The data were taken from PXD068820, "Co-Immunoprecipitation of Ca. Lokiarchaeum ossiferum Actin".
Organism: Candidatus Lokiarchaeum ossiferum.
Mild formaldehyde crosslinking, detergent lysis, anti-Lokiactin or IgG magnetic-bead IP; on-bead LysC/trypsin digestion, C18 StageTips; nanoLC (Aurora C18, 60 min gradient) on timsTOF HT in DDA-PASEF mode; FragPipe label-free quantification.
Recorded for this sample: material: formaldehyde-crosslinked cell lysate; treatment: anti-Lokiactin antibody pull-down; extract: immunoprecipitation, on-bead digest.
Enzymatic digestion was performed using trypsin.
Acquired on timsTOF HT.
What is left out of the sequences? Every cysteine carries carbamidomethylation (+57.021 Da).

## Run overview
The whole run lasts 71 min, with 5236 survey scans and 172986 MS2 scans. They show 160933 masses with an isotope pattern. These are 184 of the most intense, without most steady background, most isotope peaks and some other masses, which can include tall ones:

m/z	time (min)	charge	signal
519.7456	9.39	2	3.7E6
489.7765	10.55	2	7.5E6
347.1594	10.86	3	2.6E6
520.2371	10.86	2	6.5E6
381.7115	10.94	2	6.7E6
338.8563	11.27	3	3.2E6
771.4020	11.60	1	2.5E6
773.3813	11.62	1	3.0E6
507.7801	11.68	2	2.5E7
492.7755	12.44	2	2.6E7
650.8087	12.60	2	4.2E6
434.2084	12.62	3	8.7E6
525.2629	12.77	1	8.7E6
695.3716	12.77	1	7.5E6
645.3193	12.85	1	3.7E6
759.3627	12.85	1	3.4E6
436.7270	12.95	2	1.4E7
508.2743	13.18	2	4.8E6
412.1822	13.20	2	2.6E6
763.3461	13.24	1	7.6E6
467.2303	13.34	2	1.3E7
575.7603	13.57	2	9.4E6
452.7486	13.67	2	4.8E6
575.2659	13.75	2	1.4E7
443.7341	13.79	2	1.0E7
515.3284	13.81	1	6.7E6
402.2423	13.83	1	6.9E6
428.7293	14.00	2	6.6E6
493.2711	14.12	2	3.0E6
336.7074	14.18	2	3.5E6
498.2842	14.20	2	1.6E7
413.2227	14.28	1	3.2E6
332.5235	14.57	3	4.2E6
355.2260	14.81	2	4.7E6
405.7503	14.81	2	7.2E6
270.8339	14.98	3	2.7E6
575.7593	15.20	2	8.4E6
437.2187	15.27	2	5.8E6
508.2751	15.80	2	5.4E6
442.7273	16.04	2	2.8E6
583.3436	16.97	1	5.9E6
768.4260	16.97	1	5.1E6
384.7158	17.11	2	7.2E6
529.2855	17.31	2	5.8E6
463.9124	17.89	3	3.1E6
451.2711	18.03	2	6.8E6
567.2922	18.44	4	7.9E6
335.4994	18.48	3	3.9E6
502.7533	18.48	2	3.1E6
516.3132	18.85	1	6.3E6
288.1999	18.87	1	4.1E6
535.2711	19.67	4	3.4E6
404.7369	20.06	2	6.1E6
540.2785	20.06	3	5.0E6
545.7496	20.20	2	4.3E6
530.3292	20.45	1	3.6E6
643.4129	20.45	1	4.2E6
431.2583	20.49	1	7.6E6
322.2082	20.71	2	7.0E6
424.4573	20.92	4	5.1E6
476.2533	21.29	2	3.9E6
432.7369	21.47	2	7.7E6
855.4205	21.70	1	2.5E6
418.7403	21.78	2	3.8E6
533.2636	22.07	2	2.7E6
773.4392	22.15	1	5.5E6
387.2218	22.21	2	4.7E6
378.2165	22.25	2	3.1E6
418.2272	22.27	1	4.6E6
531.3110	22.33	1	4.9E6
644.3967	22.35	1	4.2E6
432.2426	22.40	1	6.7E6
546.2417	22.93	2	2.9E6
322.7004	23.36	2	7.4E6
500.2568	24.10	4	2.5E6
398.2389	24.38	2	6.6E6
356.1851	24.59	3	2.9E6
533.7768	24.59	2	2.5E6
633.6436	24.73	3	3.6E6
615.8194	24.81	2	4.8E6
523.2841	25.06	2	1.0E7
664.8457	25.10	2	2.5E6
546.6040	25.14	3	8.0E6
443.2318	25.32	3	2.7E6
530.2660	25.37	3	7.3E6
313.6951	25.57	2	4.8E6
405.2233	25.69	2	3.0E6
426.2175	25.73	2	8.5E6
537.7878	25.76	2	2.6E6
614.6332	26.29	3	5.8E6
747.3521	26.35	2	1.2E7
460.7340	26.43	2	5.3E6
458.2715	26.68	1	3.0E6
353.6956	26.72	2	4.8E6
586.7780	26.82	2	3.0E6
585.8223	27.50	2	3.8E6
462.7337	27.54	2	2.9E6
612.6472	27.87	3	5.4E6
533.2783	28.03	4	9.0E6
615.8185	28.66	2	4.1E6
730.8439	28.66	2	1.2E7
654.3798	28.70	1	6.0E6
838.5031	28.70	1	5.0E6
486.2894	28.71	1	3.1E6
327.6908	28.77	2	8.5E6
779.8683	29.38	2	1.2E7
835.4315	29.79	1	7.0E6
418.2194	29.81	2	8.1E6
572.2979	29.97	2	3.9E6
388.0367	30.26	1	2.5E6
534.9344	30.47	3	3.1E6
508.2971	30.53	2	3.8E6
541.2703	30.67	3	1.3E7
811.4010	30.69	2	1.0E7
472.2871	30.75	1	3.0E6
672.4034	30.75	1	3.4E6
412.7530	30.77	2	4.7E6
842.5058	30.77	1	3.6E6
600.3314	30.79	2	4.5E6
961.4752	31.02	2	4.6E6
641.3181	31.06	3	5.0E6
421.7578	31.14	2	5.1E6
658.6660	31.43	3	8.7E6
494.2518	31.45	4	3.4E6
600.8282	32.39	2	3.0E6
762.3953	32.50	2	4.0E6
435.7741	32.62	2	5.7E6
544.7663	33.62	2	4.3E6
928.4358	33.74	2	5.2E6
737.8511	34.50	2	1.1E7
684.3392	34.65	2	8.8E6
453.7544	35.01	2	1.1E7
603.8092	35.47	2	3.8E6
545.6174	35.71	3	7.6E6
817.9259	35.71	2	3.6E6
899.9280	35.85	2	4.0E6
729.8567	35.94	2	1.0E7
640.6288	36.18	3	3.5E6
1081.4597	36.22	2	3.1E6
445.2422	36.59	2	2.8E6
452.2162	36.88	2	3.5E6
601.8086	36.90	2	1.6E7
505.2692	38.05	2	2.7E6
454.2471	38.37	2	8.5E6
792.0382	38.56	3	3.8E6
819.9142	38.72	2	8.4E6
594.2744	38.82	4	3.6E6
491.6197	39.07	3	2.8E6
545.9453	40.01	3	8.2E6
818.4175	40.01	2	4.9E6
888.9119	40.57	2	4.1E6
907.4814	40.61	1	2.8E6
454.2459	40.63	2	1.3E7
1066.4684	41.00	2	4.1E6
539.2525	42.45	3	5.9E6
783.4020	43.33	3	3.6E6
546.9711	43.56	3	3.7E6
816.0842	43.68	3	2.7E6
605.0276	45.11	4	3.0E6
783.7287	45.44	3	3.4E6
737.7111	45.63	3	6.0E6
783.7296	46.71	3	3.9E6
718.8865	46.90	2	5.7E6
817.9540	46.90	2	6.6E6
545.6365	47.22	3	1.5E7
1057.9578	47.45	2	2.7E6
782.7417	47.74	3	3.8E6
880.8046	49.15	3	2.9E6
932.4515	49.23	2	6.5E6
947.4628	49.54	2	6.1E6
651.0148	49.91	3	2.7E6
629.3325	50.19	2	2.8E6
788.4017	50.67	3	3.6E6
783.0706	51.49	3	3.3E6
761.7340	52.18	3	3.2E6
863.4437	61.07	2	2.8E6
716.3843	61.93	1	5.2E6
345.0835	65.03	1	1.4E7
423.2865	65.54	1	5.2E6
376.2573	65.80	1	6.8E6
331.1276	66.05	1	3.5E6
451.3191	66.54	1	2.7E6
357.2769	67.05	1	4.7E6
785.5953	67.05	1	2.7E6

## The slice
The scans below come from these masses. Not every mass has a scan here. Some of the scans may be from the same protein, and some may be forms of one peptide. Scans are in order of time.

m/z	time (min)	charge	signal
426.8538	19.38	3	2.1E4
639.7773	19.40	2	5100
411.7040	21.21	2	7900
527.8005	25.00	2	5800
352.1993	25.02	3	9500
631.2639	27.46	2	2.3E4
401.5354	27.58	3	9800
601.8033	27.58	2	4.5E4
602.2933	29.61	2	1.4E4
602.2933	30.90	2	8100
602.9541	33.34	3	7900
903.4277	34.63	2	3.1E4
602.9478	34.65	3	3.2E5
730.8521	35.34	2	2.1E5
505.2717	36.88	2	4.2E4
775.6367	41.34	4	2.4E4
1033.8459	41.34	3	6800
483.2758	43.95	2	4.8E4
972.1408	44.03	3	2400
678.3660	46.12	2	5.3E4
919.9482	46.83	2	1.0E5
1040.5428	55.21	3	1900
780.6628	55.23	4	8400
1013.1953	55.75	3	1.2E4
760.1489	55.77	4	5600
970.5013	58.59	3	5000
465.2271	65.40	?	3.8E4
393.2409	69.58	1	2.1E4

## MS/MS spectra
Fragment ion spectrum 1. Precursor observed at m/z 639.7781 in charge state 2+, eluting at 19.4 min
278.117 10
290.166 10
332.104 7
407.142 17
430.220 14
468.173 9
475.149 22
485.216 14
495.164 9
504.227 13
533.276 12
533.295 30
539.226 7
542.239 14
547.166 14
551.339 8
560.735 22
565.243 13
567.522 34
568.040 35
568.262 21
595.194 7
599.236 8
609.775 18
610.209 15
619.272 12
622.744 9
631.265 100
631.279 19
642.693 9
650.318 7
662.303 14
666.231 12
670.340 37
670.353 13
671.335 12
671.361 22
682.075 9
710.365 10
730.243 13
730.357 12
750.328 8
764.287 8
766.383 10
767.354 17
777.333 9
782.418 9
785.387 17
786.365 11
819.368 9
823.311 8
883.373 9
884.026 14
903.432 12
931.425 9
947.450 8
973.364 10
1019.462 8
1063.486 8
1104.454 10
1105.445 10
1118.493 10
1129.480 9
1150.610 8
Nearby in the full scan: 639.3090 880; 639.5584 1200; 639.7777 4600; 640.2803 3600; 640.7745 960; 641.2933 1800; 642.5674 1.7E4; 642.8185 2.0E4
Peptide: CGNYNHNMIR, 0.99
Protein: Gelsolin-like domain-containing protein (NEF87_004102, A0ABY6HY72)
Fragment ions:
  332.104 b_3
  495.164 b_4
  533.295 y_4
  631.265 precursor-NH3 2+
  670.340 y_5
  767.354 y_6-NH3
  947.450 y_7
  1104.454 b_9

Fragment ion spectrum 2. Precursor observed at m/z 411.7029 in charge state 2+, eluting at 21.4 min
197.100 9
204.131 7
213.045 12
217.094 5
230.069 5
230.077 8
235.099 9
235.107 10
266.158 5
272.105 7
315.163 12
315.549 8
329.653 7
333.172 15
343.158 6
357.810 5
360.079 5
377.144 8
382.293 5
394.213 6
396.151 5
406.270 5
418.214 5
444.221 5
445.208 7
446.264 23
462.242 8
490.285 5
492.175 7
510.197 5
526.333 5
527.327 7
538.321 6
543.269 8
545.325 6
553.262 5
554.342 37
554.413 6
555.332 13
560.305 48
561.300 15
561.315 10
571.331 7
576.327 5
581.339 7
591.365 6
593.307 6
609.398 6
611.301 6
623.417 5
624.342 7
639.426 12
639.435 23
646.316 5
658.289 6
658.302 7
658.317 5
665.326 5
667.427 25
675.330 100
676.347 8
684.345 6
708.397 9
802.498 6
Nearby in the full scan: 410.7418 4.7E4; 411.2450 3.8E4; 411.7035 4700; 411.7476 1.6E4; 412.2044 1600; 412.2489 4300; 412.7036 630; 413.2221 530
Peptide: FDNLEGK, 0.98
Protein: DUF11 domain-containing protein (NEF87_004105, A0ABY6HWE5)
Fragment ions:
  204.131 y_2
  235.107 a_2
  315.163 y_3-H2O
  329.653 y_6-NH3 2+
  333.172 y_3
  343.158 int DNL
  377.144 b_3
  446.264 y_4
  543.269 y_5-NH3
  560.305 y_5
  658.289 b_6-H2O
  658.302 y_6-NH3
  675.330 y_6

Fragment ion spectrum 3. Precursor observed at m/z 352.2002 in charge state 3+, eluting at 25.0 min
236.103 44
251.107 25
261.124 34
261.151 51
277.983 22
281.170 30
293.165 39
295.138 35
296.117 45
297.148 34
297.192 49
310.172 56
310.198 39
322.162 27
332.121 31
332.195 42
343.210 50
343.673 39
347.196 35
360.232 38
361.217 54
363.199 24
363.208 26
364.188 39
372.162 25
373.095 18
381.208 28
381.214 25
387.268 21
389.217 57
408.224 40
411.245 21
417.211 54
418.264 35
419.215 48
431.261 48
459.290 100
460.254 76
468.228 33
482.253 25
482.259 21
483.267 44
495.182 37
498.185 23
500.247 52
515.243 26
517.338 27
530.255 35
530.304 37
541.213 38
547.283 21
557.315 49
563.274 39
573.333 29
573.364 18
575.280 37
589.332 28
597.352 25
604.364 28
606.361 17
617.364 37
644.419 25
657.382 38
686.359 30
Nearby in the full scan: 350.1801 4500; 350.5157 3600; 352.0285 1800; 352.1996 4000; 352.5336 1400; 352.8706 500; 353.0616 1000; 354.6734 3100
Peptide: AKYPITAYK, 0.90
Protein: DUF11 domain-containing protein (NEF87_004105, A0ABY6HWE5)
Fragment ions:
  310.172 y_2
  363.199 b_3
  364.188 y_3-NH3
  381.214 y_3
  460.254 b_4
  482.259 y_4
  483.267 y_8-H2O 2+
  573.333 b_5

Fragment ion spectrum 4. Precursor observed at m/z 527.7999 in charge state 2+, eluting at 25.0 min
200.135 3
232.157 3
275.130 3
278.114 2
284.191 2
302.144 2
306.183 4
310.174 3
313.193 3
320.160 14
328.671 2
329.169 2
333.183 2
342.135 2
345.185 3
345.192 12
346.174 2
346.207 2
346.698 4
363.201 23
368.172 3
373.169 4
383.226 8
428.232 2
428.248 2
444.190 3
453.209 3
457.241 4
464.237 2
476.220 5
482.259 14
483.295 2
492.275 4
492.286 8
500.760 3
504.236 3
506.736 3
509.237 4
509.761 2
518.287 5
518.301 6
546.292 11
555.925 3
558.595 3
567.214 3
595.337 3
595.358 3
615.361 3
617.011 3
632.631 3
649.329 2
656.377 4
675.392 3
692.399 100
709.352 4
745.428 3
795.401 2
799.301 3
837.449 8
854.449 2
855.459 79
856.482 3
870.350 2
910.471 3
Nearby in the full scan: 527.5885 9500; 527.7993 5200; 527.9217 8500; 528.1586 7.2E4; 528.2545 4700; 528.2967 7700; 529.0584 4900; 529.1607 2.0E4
Same neutral mass as scan 3, in a different charge state and at about the same time. Shared peaks include scan 3's b_3, y_2 and y_4.
Peptide: AKYPITAYK, 0.99
Protein: DUF11 domain-containing protein (NEF87_004105, A0ABY6HWE5)
Fragment ions:
  310.174 y_2
  345.192 b_3-H2O
  346.174 b_3-NH3
  346.698 y_6 2+
  363.201 b_3
  383.226 int PITA
  428.232 y_7 2+
  482.259 y_4
  492.286 y_8 2+
  546.292 int PITAY
  595.337 y_5
  656.377 b_6-H2O
  692.399 y_6
  745.428 b_7
  837.449 y_7-H2O
  855.459 y_7

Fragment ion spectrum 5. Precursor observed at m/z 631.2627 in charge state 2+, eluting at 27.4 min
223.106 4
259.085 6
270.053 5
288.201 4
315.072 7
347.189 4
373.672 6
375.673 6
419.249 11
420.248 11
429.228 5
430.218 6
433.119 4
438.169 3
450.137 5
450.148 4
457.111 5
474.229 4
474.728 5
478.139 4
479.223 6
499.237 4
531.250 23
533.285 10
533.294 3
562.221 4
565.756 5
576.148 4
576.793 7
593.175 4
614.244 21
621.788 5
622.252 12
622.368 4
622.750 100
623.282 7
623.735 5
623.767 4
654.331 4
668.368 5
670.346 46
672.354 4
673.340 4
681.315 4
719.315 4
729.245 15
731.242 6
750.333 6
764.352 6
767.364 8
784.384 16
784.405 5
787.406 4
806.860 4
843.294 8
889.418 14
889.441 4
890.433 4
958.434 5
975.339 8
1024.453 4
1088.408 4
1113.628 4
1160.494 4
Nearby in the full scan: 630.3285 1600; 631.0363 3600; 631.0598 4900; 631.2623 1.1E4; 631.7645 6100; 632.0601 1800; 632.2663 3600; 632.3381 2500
Relative to scan 1, this peptide measures about 17.03 Da lighter. The peaks in common include that scan's y_4 and y_5. Shifted by that mass: that scan's b_3 to 315.072, b_4 to 478.139.
Peptide: CGN(-17.03)YNHNMIR, 0.60
Protein: Gelsolin-like domain-containing protein (NEF87_004102, A0ABY6HY72), if the peptide is right
Fragment ions:
  288.201 y_2
  315.072 b_3
  419.249 y_3
  474.229 y_7 2+
  474.728 y_7 2+ isotope
  478.139 b_4
  533.285 y_4
  622.252 precursor-H2O 2+
  622.750 precursor-NH3 2+
  670.346 y_5
  729.245 b_6
  767.364 y_6-NH3
  784.384 y_6
  843.294 b_7

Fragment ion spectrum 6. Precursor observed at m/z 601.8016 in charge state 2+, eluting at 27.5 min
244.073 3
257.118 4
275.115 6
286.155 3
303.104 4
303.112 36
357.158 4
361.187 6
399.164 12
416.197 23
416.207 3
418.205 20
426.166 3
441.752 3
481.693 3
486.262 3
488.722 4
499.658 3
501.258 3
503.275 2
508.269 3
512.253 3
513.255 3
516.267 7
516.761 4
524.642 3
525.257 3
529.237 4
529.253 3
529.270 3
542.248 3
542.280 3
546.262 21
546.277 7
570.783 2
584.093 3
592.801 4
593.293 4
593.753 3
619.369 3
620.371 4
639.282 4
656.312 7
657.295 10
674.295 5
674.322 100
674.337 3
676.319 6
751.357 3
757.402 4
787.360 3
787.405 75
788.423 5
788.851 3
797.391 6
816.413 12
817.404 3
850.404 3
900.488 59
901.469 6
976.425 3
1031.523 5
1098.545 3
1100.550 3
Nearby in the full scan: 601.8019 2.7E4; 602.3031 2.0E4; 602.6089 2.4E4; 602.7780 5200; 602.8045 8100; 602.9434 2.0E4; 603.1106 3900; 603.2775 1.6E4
Peptide: NGMLIQQGEGR, 0.99
Protein: Gelsolin-like domain-containing protein (NEF87_004102, A0ABY6HY72)
Fragment ions:
  275.115 a_3
  303.112 b_3
  361.187 y_3
  399.164 b_4-NH3
  416.197 b_4
  418.205 y_4
  512.253 b_5-NH3
  516.267 y_9 2+
  529.237 y_5-NH3
  546.262 y_5
  592.801 precursor-H2O 2+
  593.293 precursor-NH3 2+
  656.312 y_6-H2O
  657.295 y_6-NH3
  674.322 y_6
  787.405 y_7
  900.488 y_8
  1031.523 y_9

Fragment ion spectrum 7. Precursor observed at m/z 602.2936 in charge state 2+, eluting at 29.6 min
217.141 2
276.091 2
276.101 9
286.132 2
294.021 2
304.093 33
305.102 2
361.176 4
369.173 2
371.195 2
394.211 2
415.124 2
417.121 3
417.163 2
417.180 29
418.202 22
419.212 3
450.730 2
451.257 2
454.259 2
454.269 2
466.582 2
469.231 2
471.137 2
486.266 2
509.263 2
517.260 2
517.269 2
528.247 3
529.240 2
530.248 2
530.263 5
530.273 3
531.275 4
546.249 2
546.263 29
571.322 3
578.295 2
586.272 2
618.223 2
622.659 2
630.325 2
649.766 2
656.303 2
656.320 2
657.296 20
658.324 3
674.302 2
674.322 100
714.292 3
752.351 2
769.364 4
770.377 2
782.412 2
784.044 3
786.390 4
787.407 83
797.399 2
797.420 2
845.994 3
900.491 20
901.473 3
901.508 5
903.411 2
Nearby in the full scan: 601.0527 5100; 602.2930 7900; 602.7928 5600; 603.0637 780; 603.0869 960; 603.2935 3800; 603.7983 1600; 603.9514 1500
Relative to scan 6, the neutral mass is about 0.98 Da heavier. Recurring here: scan 6's y_4, y_5, y_6, y_7 and y_8. Shifted by that mass: scan 6's b_3 to 304.093, b_4 to 417.180.
Peptide: N(+0.98)GMLIQQGEGR, 0.98
Protein: Gelsolin-like domain-containing protein (NEF87_004102, A0ABY6HY72)
Fragment ions:
  276.101 a_3
  304.093 b_3
  394.211 y_7 2+
  417.180 b_4
  418.202 y_4
  528.247 y_5-H2O
  529.240 y_5-NH3
  530.263 b_5
  546.263 y_5
  630.325 a_6
  656.303 y_6-H2O
  657.296 y_6-NH3
  658.324 b_6
  674.322 y_6
  769.364 b_7-NH3
  770.377 y_7-NH3
  786.390 b_7
  787.407 y_7
  900.491 y_8

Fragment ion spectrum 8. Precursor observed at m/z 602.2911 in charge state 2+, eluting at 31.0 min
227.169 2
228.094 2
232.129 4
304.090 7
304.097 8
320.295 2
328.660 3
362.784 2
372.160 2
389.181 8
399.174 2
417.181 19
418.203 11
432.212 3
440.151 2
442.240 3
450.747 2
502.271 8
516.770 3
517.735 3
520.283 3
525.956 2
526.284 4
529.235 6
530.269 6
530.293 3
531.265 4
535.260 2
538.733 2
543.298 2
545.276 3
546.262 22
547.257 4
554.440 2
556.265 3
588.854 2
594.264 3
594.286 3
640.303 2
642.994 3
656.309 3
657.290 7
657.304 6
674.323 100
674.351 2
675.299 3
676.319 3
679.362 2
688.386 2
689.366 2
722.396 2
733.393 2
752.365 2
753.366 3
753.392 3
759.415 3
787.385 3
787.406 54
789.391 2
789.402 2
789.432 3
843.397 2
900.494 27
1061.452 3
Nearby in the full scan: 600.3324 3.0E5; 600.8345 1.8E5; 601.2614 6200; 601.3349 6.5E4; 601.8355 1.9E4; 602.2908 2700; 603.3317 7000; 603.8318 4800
Same precursor as scan 7. Shared peaks include scan 7's b_3, b_4, b_5, y_4, y_5, y_6, y_7 and y_8.
Peptide: N(+0.98)GMLIQQGEGR, 0.95
Protein: Gelsolin-like domain-containing protein (NEF87_004102, A0ABY6HY72)
Fragment ions:
  304.097 b_3
  328.660 y_6-H2O 2+
  399.174 b_4-H2O
  417.181 b_4
  418.203 y_4
  442.240 y_8-NH3 2+
  450.747 y_8 2+
  502.271 a_5
  529.235 y_5-NH3
  530.269 b_5
  546.262 y_5
  640.303 b_6-H2O
  656.309 y_6-H2O
  657.290 y_6-NH3
  674.323 y_6
  787.406 y_7
  843.397 b_8
  900.494 y_8

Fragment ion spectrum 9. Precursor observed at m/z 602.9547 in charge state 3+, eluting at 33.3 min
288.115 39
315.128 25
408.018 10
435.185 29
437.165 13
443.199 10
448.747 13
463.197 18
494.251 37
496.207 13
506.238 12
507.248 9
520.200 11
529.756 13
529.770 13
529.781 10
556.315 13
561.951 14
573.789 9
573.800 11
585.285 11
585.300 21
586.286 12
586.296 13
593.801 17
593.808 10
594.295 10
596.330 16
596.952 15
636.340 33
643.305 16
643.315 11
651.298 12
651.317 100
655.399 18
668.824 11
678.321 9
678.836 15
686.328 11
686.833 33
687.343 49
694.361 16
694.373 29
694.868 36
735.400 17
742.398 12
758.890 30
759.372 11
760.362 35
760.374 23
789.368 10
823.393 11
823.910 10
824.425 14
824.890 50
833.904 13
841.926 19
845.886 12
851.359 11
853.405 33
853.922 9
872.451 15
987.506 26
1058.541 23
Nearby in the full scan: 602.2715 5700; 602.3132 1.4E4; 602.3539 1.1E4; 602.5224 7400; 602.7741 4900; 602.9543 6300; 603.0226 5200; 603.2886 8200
Peptide: TGEFADQAN(+0.98)HVNALYR, 0.90
Protein: Gelsolin-like domain-containing protein (NEF87_004102, A0ABY6HY72)
Fragment ions:
  288.115 b_3
  315.128 int ADQ
  435.185 b_4
  494.251 y_8 2+
  507.248 y_13 3+
  529.770 y_9 2+
  585.285 y_10-NH3 2+
  593.801 y_10 2+
  596.952 precursor-H2O 3+
  636.340 y_5
  651.317 y_11 2+
  678.321 y_12-NH3 2+
  686.833 y_12 2+
  760.362 y_13 2+
  824.890 y_14 2+
  853.405 y_15 2+
  987.506 y_8
  1058.541 y_9

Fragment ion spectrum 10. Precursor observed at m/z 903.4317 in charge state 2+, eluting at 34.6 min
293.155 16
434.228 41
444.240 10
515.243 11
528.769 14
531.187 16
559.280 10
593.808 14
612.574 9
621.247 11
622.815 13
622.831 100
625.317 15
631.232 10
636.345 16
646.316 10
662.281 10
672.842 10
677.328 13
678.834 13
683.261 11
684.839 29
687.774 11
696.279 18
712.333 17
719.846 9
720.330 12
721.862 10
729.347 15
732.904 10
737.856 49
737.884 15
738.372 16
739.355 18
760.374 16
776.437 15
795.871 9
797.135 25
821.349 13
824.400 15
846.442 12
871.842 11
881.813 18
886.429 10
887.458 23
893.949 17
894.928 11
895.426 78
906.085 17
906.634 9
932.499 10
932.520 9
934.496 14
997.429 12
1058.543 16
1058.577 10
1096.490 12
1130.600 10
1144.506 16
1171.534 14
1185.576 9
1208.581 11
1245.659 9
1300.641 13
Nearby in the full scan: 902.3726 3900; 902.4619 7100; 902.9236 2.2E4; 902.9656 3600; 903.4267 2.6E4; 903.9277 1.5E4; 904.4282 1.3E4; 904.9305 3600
Peptide: TGEFADQANHVNALYR, 0.90
Protein: Gelsolin-like domain-containing protein (NEF87_004102, A0ABY6HY72)
Fragment ions:
  621.247 b_6
  636.345 y_5
  677.328 y_12-H2O 2+
  824.400 y_14 2+
  894.928 precursor-NH3 2+
  1300.641 y_11

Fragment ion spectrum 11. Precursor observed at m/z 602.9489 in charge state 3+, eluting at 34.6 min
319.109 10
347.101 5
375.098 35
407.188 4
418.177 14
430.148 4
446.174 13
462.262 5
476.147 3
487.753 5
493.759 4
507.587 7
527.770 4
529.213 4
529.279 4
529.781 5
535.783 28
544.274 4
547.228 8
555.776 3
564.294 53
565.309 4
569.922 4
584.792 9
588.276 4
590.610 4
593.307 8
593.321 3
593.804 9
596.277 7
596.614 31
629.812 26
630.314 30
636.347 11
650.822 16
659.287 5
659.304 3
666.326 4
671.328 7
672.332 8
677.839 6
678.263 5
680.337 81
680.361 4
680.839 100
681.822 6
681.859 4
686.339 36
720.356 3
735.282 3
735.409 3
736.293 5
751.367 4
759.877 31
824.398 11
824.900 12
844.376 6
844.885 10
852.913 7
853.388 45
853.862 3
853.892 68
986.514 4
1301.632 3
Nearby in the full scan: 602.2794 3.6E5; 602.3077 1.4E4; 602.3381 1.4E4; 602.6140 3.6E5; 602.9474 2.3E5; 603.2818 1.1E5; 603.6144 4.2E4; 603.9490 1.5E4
Peptide: TGEFADQANHVNALYR with an M+1 precursor, 0.60
Protein: Gelsolin-like domain-containing protein (NEF87_004102, A0ABY6HY72), if the peptide is right
Fragment ions:
  493.759 y_8 2+
  529.279 y_9 2+
  529.781 y_9 2+ isotope
  584.792 y_10-NH3 2+
  593.307 y_10 2+
  593.804 y_10 2+ isotope
  596.614 precursor-H2O 3+
  636.347 y_5
  650.822 y_11 2+
  677.839 y_12-NH3 2+
  686.339 y_12 2+
  735.409 y_6
  751.367 y_13-NH3 2+
  759.877 y_13 2+
  824.398 y_14 2+
  824.900 y_14 2+ isotope
  852.913 y_15 2+
  986.514 y_8

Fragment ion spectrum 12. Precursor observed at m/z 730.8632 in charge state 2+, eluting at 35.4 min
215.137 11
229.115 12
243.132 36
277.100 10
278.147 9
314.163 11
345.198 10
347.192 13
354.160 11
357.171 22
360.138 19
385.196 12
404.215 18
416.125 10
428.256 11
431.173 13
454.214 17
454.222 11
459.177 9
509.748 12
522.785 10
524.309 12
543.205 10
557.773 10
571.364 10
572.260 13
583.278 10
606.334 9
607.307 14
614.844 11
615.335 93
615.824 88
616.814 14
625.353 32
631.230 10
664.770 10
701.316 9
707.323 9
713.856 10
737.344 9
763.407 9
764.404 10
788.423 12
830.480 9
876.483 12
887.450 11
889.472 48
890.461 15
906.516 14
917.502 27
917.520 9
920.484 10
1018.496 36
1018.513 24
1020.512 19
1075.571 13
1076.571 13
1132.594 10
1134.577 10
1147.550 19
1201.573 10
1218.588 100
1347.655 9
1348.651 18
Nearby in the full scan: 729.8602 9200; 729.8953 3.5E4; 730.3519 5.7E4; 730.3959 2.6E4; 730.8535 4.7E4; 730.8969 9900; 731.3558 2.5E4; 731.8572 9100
Peptide: IEAEETYTITYK, 0.99
Protein: DUF11 domain-containing protein (NEF87_004105, A0ABY6HWE5)
Fragment ions:
  215.137 a_2
  243.132 b_2
  360.138 int EET
  459.177 int EAEE
  524.309 y_4
  572.260 b_5
  625.353 y_5
  788.423 y_6
  889.472 y_7
  1018.513 y_8
  1147.550 y_9
  1201.573 y_10-NH3
  1218.588 y_10
  1347.655 y_11

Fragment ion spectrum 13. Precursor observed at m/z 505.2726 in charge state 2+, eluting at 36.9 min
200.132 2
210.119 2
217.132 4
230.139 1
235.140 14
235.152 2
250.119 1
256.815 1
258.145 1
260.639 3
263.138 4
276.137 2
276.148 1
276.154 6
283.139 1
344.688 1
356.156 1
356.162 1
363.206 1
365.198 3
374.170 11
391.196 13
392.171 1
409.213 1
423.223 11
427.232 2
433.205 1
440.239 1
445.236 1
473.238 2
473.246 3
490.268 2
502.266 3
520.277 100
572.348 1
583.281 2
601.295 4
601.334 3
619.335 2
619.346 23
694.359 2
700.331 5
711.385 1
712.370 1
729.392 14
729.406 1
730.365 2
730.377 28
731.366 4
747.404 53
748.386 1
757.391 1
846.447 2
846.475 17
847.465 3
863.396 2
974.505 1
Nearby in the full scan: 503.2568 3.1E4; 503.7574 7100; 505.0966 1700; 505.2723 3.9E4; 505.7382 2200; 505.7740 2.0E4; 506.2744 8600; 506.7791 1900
Peptide: YVQVPFEK, 0.99
Protein: Gelsolin-like domain-containing protein (NEF87_004102, A0ABY6HY72)
Fragment ions:
  235.140 a_2
  258.145 y_2-H2O
  260.639 y_4 2+
  263.138 b_2
  276.154 y_2
  363.206 a_3
  365.198 y_6-H2O 2+
  374.170 b_3-NH3
  391.196 b_3
  423.223 y_3
  473.238 b_4-NH3
  490.268 b_4
  502.266 y_4-H2O
  520.277 y_4
  601.334 y_5-H2O
  619.346 y_5
  729.392 y_6-H2O
  730.377 y_6-NH3
  747.404 y_6
  846.475 y_7

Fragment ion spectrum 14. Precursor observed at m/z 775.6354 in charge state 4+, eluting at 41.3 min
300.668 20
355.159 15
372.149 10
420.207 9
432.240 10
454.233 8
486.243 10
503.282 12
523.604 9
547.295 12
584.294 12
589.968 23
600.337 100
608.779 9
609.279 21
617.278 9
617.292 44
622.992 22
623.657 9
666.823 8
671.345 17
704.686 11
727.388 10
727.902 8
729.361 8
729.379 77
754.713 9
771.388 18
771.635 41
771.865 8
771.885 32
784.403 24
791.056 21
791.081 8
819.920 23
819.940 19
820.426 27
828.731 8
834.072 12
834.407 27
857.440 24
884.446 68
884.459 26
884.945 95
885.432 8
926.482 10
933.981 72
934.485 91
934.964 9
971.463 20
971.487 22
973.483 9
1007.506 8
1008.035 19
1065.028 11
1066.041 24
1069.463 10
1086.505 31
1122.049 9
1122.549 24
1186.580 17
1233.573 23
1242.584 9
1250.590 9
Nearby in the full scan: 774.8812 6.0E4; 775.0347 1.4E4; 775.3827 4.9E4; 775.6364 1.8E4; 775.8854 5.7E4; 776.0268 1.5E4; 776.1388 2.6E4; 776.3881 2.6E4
Peptide: GKLPTQDRETVDLNAEVFDNQEPAGEVK, 0.90
Protein: Gelsolin-like domain-containing protein (NEF87_004102, A0ABY6HY72)
Fragment ions:
  300.668 y_6 2+
  355.159 int QEP
  372.149 int NQE
  432.240 y_4
  454.233 int PAGEV
  486.243 y_9 2+
  503.282 y_5
  589.968 b_16 3+
  600.337 y_6
  608.779 y_11-NH3 2+
  617.292 y_11 2+
  622.992 b_17 3+
  666.823 y_12 2+
  727.388 b_13 2+
  729.361 y_26 4+
  729.379 y_7
  771.388 precursor-NH3 4+
  771.635 precursor-NH3 4+ isotope
  771.885 precursor-NH3 4+ 2nd isotope
  784.403 b_14 2+
  791.056 b_21 3+
  819.920 b_15 2+
  820.426 b_15 2+ isotope
  834.072 b_22 3+
  834.407 b_22 3+ isotope
  857.440 y_8
  884.446 b_16 2+
  884.945 b_16 2+ isotope
  933.981 b_17 2+
  934.485 b_17 2+ isotope
  971.487 y_9
  1007.506 b_18 2+
  1065.028 b_19 2+
  1069.463 y_10-NH3
  1086.505 y_10
  1122.049 b_20 2+
  1122.549 b_20 2+ isotope
  1233.573 y_11
  1250.590 b_22 2+

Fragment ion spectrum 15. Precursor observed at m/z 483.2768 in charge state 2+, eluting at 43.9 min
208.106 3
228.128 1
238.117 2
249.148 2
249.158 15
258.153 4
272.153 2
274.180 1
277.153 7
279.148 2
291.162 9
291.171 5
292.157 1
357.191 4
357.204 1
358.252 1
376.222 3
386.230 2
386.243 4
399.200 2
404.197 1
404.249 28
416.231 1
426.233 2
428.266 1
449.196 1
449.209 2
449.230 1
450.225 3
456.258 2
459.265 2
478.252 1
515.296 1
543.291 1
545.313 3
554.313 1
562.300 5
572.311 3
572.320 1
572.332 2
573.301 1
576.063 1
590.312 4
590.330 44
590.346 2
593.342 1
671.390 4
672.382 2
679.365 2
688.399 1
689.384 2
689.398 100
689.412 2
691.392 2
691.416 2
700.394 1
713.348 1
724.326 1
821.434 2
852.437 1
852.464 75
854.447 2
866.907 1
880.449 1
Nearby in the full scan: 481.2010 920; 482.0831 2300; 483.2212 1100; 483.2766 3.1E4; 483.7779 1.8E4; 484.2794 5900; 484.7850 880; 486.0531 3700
Peptide: IYVWLGSK, 0.99
Protein: Gelsolin-like domain-containing protein (NEF87_004102, A0ABY6HY72)
Fragment ions:
  249.158 a_2
  277.153 b_2
  291.162 y_3
  357.191 int WLG
  376.222 b_3
  386.243 y_4-H2O
  404.249 y_4
  456.258 int VWLG
  562.300 b_4
  572.320 y_5-H2O
  573.301 y_5-NH3
  590.330 y_5
  671.390 y_6-H2O
  672.382 y_6-NH3
  689.398 y_6
  852.464 y_7

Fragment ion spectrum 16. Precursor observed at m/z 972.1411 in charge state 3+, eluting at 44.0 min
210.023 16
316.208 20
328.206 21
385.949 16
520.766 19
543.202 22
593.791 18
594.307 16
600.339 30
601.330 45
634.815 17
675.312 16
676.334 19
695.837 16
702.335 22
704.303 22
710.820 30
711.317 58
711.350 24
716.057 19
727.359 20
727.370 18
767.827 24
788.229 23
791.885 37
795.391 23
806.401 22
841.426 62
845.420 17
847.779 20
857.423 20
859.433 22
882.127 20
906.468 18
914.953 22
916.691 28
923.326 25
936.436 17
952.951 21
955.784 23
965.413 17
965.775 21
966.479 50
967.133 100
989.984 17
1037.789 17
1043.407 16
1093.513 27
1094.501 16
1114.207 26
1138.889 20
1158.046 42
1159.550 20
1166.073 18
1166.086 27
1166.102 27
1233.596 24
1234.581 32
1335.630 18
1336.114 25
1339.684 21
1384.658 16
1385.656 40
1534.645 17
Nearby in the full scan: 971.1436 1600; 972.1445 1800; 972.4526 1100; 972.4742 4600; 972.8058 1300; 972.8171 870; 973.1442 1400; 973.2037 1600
Relative to scan 14, this peptide measures about 185.11 Da lighter. Recurring here: that scan's y_6, y_8 and y_11. Moved by the same mass, divided by the ion's charge: that scan's b_15 2+ to 727.370 (b_13 2+ here), b_16 2+ to 791.885 (b_14 2+ here), b_17 2+ to 841.426 (b_15 2+ here), b_18 2+ to 914.953 (b_16 2+ here), b_22 2+ to 1158.046 (b_20 2+ here).
Peptide: LPTQDRETVDLNAEVFDNQEPAGEVK, 0.90
Protein: Gelsolin-like domain-containing protein (NEF87_004102, A0ABY6HY72)
Fragment ions:
  520.766 b_9 2+
  600.339 y_6
  727.370 b_13 2+
  791.885 b_14 2+
  841.426 b_15 2+
  857.423 y_8
  914.953 b_16 2+
  966.479 precursor-NH3 3+
  1093.513 b_19 2+
  1158.046 b_20 2+
  1233.596 y_11
  1384.658 b_25 2+

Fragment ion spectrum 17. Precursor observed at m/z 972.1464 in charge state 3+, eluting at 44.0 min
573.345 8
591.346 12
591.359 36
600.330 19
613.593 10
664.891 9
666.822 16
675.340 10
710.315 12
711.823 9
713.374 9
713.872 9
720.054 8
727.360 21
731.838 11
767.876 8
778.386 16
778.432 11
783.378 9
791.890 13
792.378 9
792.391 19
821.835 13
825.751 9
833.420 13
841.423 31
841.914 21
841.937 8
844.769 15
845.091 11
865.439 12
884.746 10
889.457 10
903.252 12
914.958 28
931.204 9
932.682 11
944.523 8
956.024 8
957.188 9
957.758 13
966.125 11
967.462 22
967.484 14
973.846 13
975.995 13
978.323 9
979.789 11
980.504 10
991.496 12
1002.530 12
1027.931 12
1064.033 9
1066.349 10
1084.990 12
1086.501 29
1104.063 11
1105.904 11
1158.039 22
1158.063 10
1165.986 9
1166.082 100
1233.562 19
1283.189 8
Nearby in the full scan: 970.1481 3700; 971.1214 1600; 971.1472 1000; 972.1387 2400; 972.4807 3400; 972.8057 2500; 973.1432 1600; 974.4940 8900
The same precursor as scan 16 and at about the same time. Shared peaks include that scan's b_13 2+, b_14 2+, b_15 2+, b_16 2+, b_20 2+ and y_6.
Peptide: LPTQDRETVDLNAEVFDNQEPAGEVK, 0.60
Protein: Gelsolin-like domain-containing protein (NEF87_004102, A0ABY6HY72), if the peptide is right
Fragment ions:
  600.330 y_6
  666.822 y_12 2+
  727.360 b_13 2+
  783.378 b_14-NH3 2+
  791.890 b_14 2+
  792.391 b_14 2+ isotope
  841.423 b_15 2+
  914.958 b_16 2+
  966.125 precursor-H2O 3+
  1084.990 b_19-NH3 2+
  1086.501 y_10
  1158.039 b_20 2+
  1233.562 y_11

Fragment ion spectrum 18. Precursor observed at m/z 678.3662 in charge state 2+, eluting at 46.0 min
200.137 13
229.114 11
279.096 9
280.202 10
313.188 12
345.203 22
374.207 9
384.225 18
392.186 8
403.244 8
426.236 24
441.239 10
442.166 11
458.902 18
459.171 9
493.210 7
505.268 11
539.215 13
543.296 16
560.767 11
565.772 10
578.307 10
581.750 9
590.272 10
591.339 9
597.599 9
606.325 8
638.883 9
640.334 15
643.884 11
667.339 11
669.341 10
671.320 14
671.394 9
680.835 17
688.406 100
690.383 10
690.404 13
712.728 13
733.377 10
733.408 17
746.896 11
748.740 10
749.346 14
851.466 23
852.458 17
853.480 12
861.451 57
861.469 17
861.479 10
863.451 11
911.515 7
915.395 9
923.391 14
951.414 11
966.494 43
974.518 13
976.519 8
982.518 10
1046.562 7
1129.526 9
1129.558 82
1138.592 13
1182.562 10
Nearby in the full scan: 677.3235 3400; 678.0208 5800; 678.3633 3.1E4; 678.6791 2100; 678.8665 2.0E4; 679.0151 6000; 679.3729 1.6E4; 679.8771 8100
Peptide: LIYDYPPIYAK, 0.99
Protein: Gelsolin-like domain-containing protein (NEF87_004102, A0ABY6HY72)
Fragment ions:
  374.207 int PIY
  426.236 y_7 2+
  505.268 b_4
  539.215 int YDYP
  591.339 y_5
  688.406 y_6
  851.466 y_7
  966.494 y_8
  1129.558 y_9
  1138.592 b_9

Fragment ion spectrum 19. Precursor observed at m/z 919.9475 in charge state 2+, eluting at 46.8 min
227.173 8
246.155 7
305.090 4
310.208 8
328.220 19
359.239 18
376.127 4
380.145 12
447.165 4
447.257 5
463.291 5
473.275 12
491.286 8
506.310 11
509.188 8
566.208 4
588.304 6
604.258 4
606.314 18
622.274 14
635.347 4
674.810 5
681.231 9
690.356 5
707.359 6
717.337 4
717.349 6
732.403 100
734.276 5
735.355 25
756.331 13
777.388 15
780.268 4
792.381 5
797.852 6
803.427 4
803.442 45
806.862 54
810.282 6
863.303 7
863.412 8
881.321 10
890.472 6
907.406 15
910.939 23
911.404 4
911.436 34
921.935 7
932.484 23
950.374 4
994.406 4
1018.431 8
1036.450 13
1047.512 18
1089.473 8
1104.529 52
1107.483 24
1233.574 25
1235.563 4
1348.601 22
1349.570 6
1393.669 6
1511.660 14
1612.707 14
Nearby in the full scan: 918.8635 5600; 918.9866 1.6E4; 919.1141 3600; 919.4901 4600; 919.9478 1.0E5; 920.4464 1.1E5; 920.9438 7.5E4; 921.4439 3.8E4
Peptide: IITYDEGDEAPEFLAR, 0.99
Protein: Gelsolin-like domain-containing protein (NEF87_004102, A0ABY6HY72)
Fragment ions:
  227.173 b_2
  246.155 y_2
  310.208 b_3-H2O
  328.220 b_3
  359.239 y_3
  380.145 int TYD
  463.291 a_4
  473.275 b_4-H2O
  491.286 b_4
  506.310 y_4
  509.188 int TYDE
  588.304 b_5-H2O
  606.314 b_5
  635.347 y_5
  674.810 y_12 2+
  707.359 a_6
  717.349 b_6-H2O
  732.403 y_6
  735.355 b_6
  756.331 y_13 2+
  792.381 b_7
  797.852 y_14-H2O 2+
  803.442 y_7
  806.862 y_14 2+
  863.412 y_15 2+
  907.406 b_8
  910.939 precursor-H2O 2+
  911.436 precursor-NH3 2+
  932.484 y_8
  1018.431 b_9-H2O
  1036.450 b_9
  1047.512 y_9
  1089.473 b_10-H2O
  1104.529 y_10
  1107.483 b_10
  1233.574 y_11
  1348.601 y_12
  1511.660 y_13
  1612.707 y_14

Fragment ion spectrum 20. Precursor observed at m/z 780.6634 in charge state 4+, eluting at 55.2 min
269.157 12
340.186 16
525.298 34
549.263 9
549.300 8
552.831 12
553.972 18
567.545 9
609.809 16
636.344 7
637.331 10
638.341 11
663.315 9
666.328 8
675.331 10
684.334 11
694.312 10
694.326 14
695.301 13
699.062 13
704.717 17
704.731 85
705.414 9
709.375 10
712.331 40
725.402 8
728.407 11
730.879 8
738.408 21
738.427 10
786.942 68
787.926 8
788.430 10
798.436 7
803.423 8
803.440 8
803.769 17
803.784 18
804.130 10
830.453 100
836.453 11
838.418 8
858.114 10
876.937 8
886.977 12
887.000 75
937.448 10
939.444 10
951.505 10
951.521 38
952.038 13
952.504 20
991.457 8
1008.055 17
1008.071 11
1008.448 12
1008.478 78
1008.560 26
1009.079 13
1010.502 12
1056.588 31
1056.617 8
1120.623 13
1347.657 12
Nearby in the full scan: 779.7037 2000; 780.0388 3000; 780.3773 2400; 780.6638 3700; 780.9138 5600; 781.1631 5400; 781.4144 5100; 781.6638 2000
Peptide: YLGNTYPAGAPLEISPIEEPRIPVVHMR, 0.90
Protein: DUF11 domain-containing protein (NEF87_004105, A0ABY6HWE5)
Fragment ions:
  340.186 int PLE
  549.263 b_5
  552.831 y_9 2+
  553.972 y_14 3+
  684.334 a_6
  694.326 b_6-H2O
  695.301 b_6-NH3
  704.731 y_18 3+
  712.331 b_6
  728.407 y_19 3+
  738.408 y_6
  786.942 y_13 2+
  803.440 y_22 3+
  803.769 y_22 3+ isotope
  830.453 y_14 2+
  887.000 y_15 2+
  937.448 b_9
  951.521 y_16 2+
  991.457 b_10-NH3
  1008.055 y_17 2+
  1008.478 b_10
  1056.588 y_18 2+
  1120.623 y_20 2+
  1347.657 b_13

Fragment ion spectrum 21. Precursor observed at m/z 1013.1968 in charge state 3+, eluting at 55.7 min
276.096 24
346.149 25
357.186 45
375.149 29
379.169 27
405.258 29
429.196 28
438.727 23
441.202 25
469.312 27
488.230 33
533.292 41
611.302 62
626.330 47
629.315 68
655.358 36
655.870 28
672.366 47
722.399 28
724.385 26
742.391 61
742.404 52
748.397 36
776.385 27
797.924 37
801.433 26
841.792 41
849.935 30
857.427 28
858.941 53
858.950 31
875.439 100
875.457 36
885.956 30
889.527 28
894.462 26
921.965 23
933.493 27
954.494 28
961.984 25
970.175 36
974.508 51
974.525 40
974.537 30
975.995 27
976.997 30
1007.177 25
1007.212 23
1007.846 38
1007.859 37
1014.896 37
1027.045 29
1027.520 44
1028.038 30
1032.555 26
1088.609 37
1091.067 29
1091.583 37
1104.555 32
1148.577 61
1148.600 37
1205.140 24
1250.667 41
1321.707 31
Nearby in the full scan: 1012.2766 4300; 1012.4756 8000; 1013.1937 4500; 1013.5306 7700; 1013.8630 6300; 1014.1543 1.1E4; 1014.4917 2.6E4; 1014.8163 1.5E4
Peptide: EGSLELIDKPIFTTGDAYLVVNEEEKK, 0.99
Protein: Gelsolin-like domain-containing protein (NEF87_004102, A0ABY6HY72)
Fragment ions:
  533.292 y_4
  611.302 b_6-H2O
  629.315 b_6
  722.399 b_13 2+
  724.385 b_7-H2O
  742.404 b_7
  776.385 y_6
  801.433 b_15 2+
  849.935 b_16-H2O 2+
  857.427 b_8
  858.941 b_16 2+
  875.439 y_7
  885.956 b_17-NH3 2+
  894.462 b_17 2+
  921.965 y_16 2+
  974.508 y_8
  975.995 b_18 2+
  1007.177 precursor-H2O 3+
  1027.045 y_18 2+
  1032.555 b_19 2+
  1091.067 y_19 2+
  1148.600 y_20 2+
  1205.140 y_21 2+
  1250.667 y_10
  1321.707 y_11

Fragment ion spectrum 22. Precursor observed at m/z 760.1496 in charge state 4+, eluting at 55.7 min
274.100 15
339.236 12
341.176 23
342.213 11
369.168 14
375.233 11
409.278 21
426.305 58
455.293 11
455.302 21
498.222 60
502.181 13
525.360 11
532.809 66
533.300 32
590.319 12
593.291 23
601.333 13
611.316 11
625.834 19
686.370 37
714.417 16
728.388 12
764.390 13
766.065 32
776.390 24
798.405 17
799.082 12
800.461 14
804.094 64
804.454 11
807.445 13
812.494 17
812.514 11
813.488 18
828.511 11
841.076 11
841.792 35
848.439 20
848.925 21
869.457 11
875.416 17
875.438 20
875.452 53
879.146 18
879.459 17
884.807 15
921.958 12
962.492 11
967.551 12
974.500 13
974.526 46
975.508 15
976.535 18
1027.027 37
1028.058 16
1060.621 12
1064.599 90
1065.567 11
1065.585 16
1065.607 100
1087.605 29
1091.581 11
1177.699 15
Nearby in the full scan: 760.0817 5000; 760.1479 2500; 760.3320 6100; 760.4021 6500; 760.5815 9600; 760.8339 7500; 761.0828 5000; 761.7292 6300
The same neutral mass as scan 21, in a different charge state and at about the same time. Shared peaks include that scan's y_4, y_6, y_7, y_8, y_16 2+ and y_18 2+.
Peptide: EGSLELIDKPIFTTGDAYLVVNEEEKK, 0.90
Protein: Gelsolin-like domain-containing protein (NEF87_004102, A0ABY6HY72)
Fragment ions:
  274.100 b_3
  498.222 b_5-H2O
  502.181 int NEEE
  533.300 y_4
  625.834 y_10 2+
  764.390 b_14-NH3 2+
  766.065 y_20 3+
  776.390 y_6
  848.439 y_15 2+
  875.452 y_7
  921.958 y_16 2+
  974.526 y_8
  1027.027 y_18 2+
  1065.567 b_10-NH3
  1087.605 y_9

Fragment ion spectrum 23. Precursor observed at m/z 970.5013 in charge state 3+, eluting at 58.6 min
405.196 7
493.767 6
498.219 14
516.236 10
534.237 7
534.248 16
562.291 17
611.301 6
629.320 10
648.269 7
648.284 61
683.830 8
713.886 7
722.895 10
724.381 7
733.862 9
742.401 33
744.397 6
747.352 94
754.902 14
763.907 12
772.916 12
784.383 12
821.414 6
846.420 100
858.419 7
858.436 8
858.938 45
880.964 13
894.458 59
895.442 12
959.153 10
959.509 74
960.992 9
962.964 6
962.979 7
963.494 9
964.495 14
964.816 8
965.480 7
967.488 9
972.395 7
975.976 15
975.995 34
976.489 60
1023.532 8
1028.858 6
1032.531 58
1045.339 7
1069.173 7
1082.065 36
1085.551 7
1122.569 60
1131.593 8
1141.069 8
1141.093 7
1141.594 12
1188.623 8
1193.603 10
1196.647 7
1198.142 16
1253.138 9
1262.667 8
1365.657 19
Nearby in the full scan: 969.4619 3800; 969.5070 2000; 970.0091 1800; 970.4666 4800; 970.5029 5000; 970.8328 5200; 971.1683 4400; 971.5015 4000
Relative to scan 21, the neutral mass is about 128.09 Da lighter. Recurring here: that scan's b_6, b_7, b_16 2+, b_17 2+ and b_18 2+. Moved by the same mass: scan 21's y_4 to 405.196 (y_3 here), y_6 to 648.284 (y_5 here), y_7 to 747.352 (y_6 here), y_8 to 846.420 (y_7 here), y_10 to 1122.569 (y_9 here).
Peptide: EGSLELIDKPIFTTGDAYLVVNEEEK, 0.99
Protein: Gelsolin-like domain-containing protein (NEF87_004102, A0ABY6HY72)
Fragment ions:
  405.196 y_3
  498.219 b_5-H2O
  516.236 b_5
  534.237 y_4
  611.301 b_6-H2O
  629.320 b_6
  648.284 y_5
  713.886 b_13-NH3 2+
  724.381 b_7-H2O
  733.862 y_13 2+
  742.401 b_7
  747.352 y_6
  763.907 b_14-H2O 2+
  772.916 b_14 2+
  784.383 y_14 2+
  846.420 y_7
  858.938 b_16 2+
  894.458 b_17 2+
  959.509 y_8
  962.979 y_17 2+
  964.495 precursor-H2O 3+
  964.816 precursor-NH3 3+
  967.488 b_18-NH3 2+
  975.995 b_18 2+
  976.489 b_18 2+ isotope
  1023.532 b_19-H2O 2+
  1032.531 b_19 2+
  1082.065 b_20 2+
  1122.569 y_9
  1131.593 b_21 2+
  1141.093 y_20 2+
  1141.594 y_20 2+ isotope
  1188.623 b_22 2+
  1193.603 y_10
  1253.138 b_23 2+
  1365.657 y_12

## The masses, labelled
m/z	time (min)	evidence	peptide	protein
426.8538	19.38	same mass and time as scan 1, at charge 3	CGNYNHNMIR	Gelsolin-like domain-containing protein (A0ABY6HY72)
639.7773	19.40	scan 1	CGNYNHNMIR	Gelsolin-like domain-containing protein (A0ABY6HY72)
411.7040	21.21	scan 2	FDNLEGK	DUF11 domain-containing protein (A0ABY6HWE5)
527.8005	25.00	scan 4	AKYPITAYK	DUF11 domain-containing protein (A0ABY6HWE5)
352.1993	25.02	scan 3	AKYPITAYK	DUF11 domain-containing protein (A0ABY6HWE5)
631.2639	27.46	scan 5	CGN(-17.03)YNHNMIR (uncertain)	Gelsolin-like domain-containing protein (A0ABY6HY72), if the peptide is right
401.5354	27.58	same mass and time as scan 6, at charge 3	NGMLIQQGEGR	Gelsolin-like domain-containing protein (A0ABY6HY72)
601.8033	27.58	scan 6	NGMLIQQGEGR	Gelsolin-like domain-containing protein (A0ABY6HY72)
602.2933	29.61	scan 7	N(+0.98)GMLIQQGEGR	Gelsolin-like domain-containing protein (A0ABY6HY72)
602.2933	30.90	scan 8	N(+0.98)GMLIQQGEGR	Gelsolin-like domain-containing protein (A0ABY6HY72)
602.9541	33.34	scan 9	TGEFADQAN(+0.98)HVNALYR	Gelsolin-like domain-containing protein (A0ABY6HY72)
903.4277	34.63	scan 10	TGEFADQANHVNALYR	Gelsolin-like domain-containing protein (A0ABY6HY72)
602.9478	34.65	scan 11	TGEFADQANHVNALYR with an M+1 precursor (uncertain)	Gelsolin-like domain-containing protein (A0ABY6HY72), if the peptide is right
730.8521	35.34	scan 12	IEAEETYTITYK	DUF11 domain-containing protein (A0ABY6HWE5)
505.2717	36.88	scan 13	YVQVPFEK	Gelsolin-like domain-containing protein (A0ABY6HY72)
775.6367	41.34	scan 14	GKLPTQDRETVDLNAEVFDNQEPAGEVK	Gelsolin-like domain-containing protein (A0ABY6HY72)
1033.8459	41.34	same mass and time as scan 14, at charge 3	GKLPTQDRETVDLNAEVFDNQEPAGEVK	Gelsolin-like domain-containing protein (A0ABY6HY72)
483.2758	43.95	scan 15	IYVWLGSK	Gelsolin-like domain-containing protein (A0ABY6HY72)
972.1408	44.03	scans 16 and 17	LPTQDRETVDLNAEVFDNQEPAGEVK	Gelsolin-like domain-containing protein (A0ABY6HY72)
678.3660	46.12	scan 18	LIYDYPPIYAK	Gelsolin-like domain-containing protein (A0ABY6HY72)
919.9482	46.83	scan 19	IITYDEGDEAPEFLAR	Gelsolin-like domain-containing protein (A0ABY6HY72)
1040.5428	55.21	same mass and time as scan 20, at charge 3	YLGNTYPAGAPLEISPIEEPRIPVVHMR	DUF11 domain-containing protein (A0ABY6HWE5)
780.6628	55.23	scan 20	YLGNTYPAGAPLEISPIEEPRIPVVHMR	DUF11 domain-containing protein (A0ABY6HWE5)
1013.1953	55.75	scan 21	EGSLELIDKPIFTTGDAYLVVNEEEKK	Gelsolin-like domain-containing protein (A0ABY6HY72)
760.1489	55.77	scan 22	EGSLELIDKPIFTTGDAYLVVNEEEKK	Gelsolin-like domain-containing protein (A0ABY6HY72)
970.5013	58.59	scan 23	EGSLELIDKPIFTTGDAYLVVNEEEK	Gelsolin-like domain-containing protein (A0ABY6HY72)
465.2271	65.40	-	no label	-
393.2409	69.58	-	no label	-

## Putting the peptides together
- Scans 1, 6, 7, 8, 9, 10, 13, 14, 15, 16, 18, 19, 21, 22 and 23: 11 peptides of Gelsolin-like domain-containing protein (NEF87_004102, A0ABY6HY72). These scans cover residues 10-44, 72-87, 108-123, 137-144, 212-239, 264-274, 280-289 and 297-307 of its 322 residues. Scans 5, 11 and 17 may belong here too.
- Scans 2, 3, 4, 12 and 20: 4 peptides of DUF11 domain-containing protein (NEF87_004105, A0ABY6HWE5). These scans cover residues 615-623, 636-663, 720-726 and 736-747 of its 764 residues.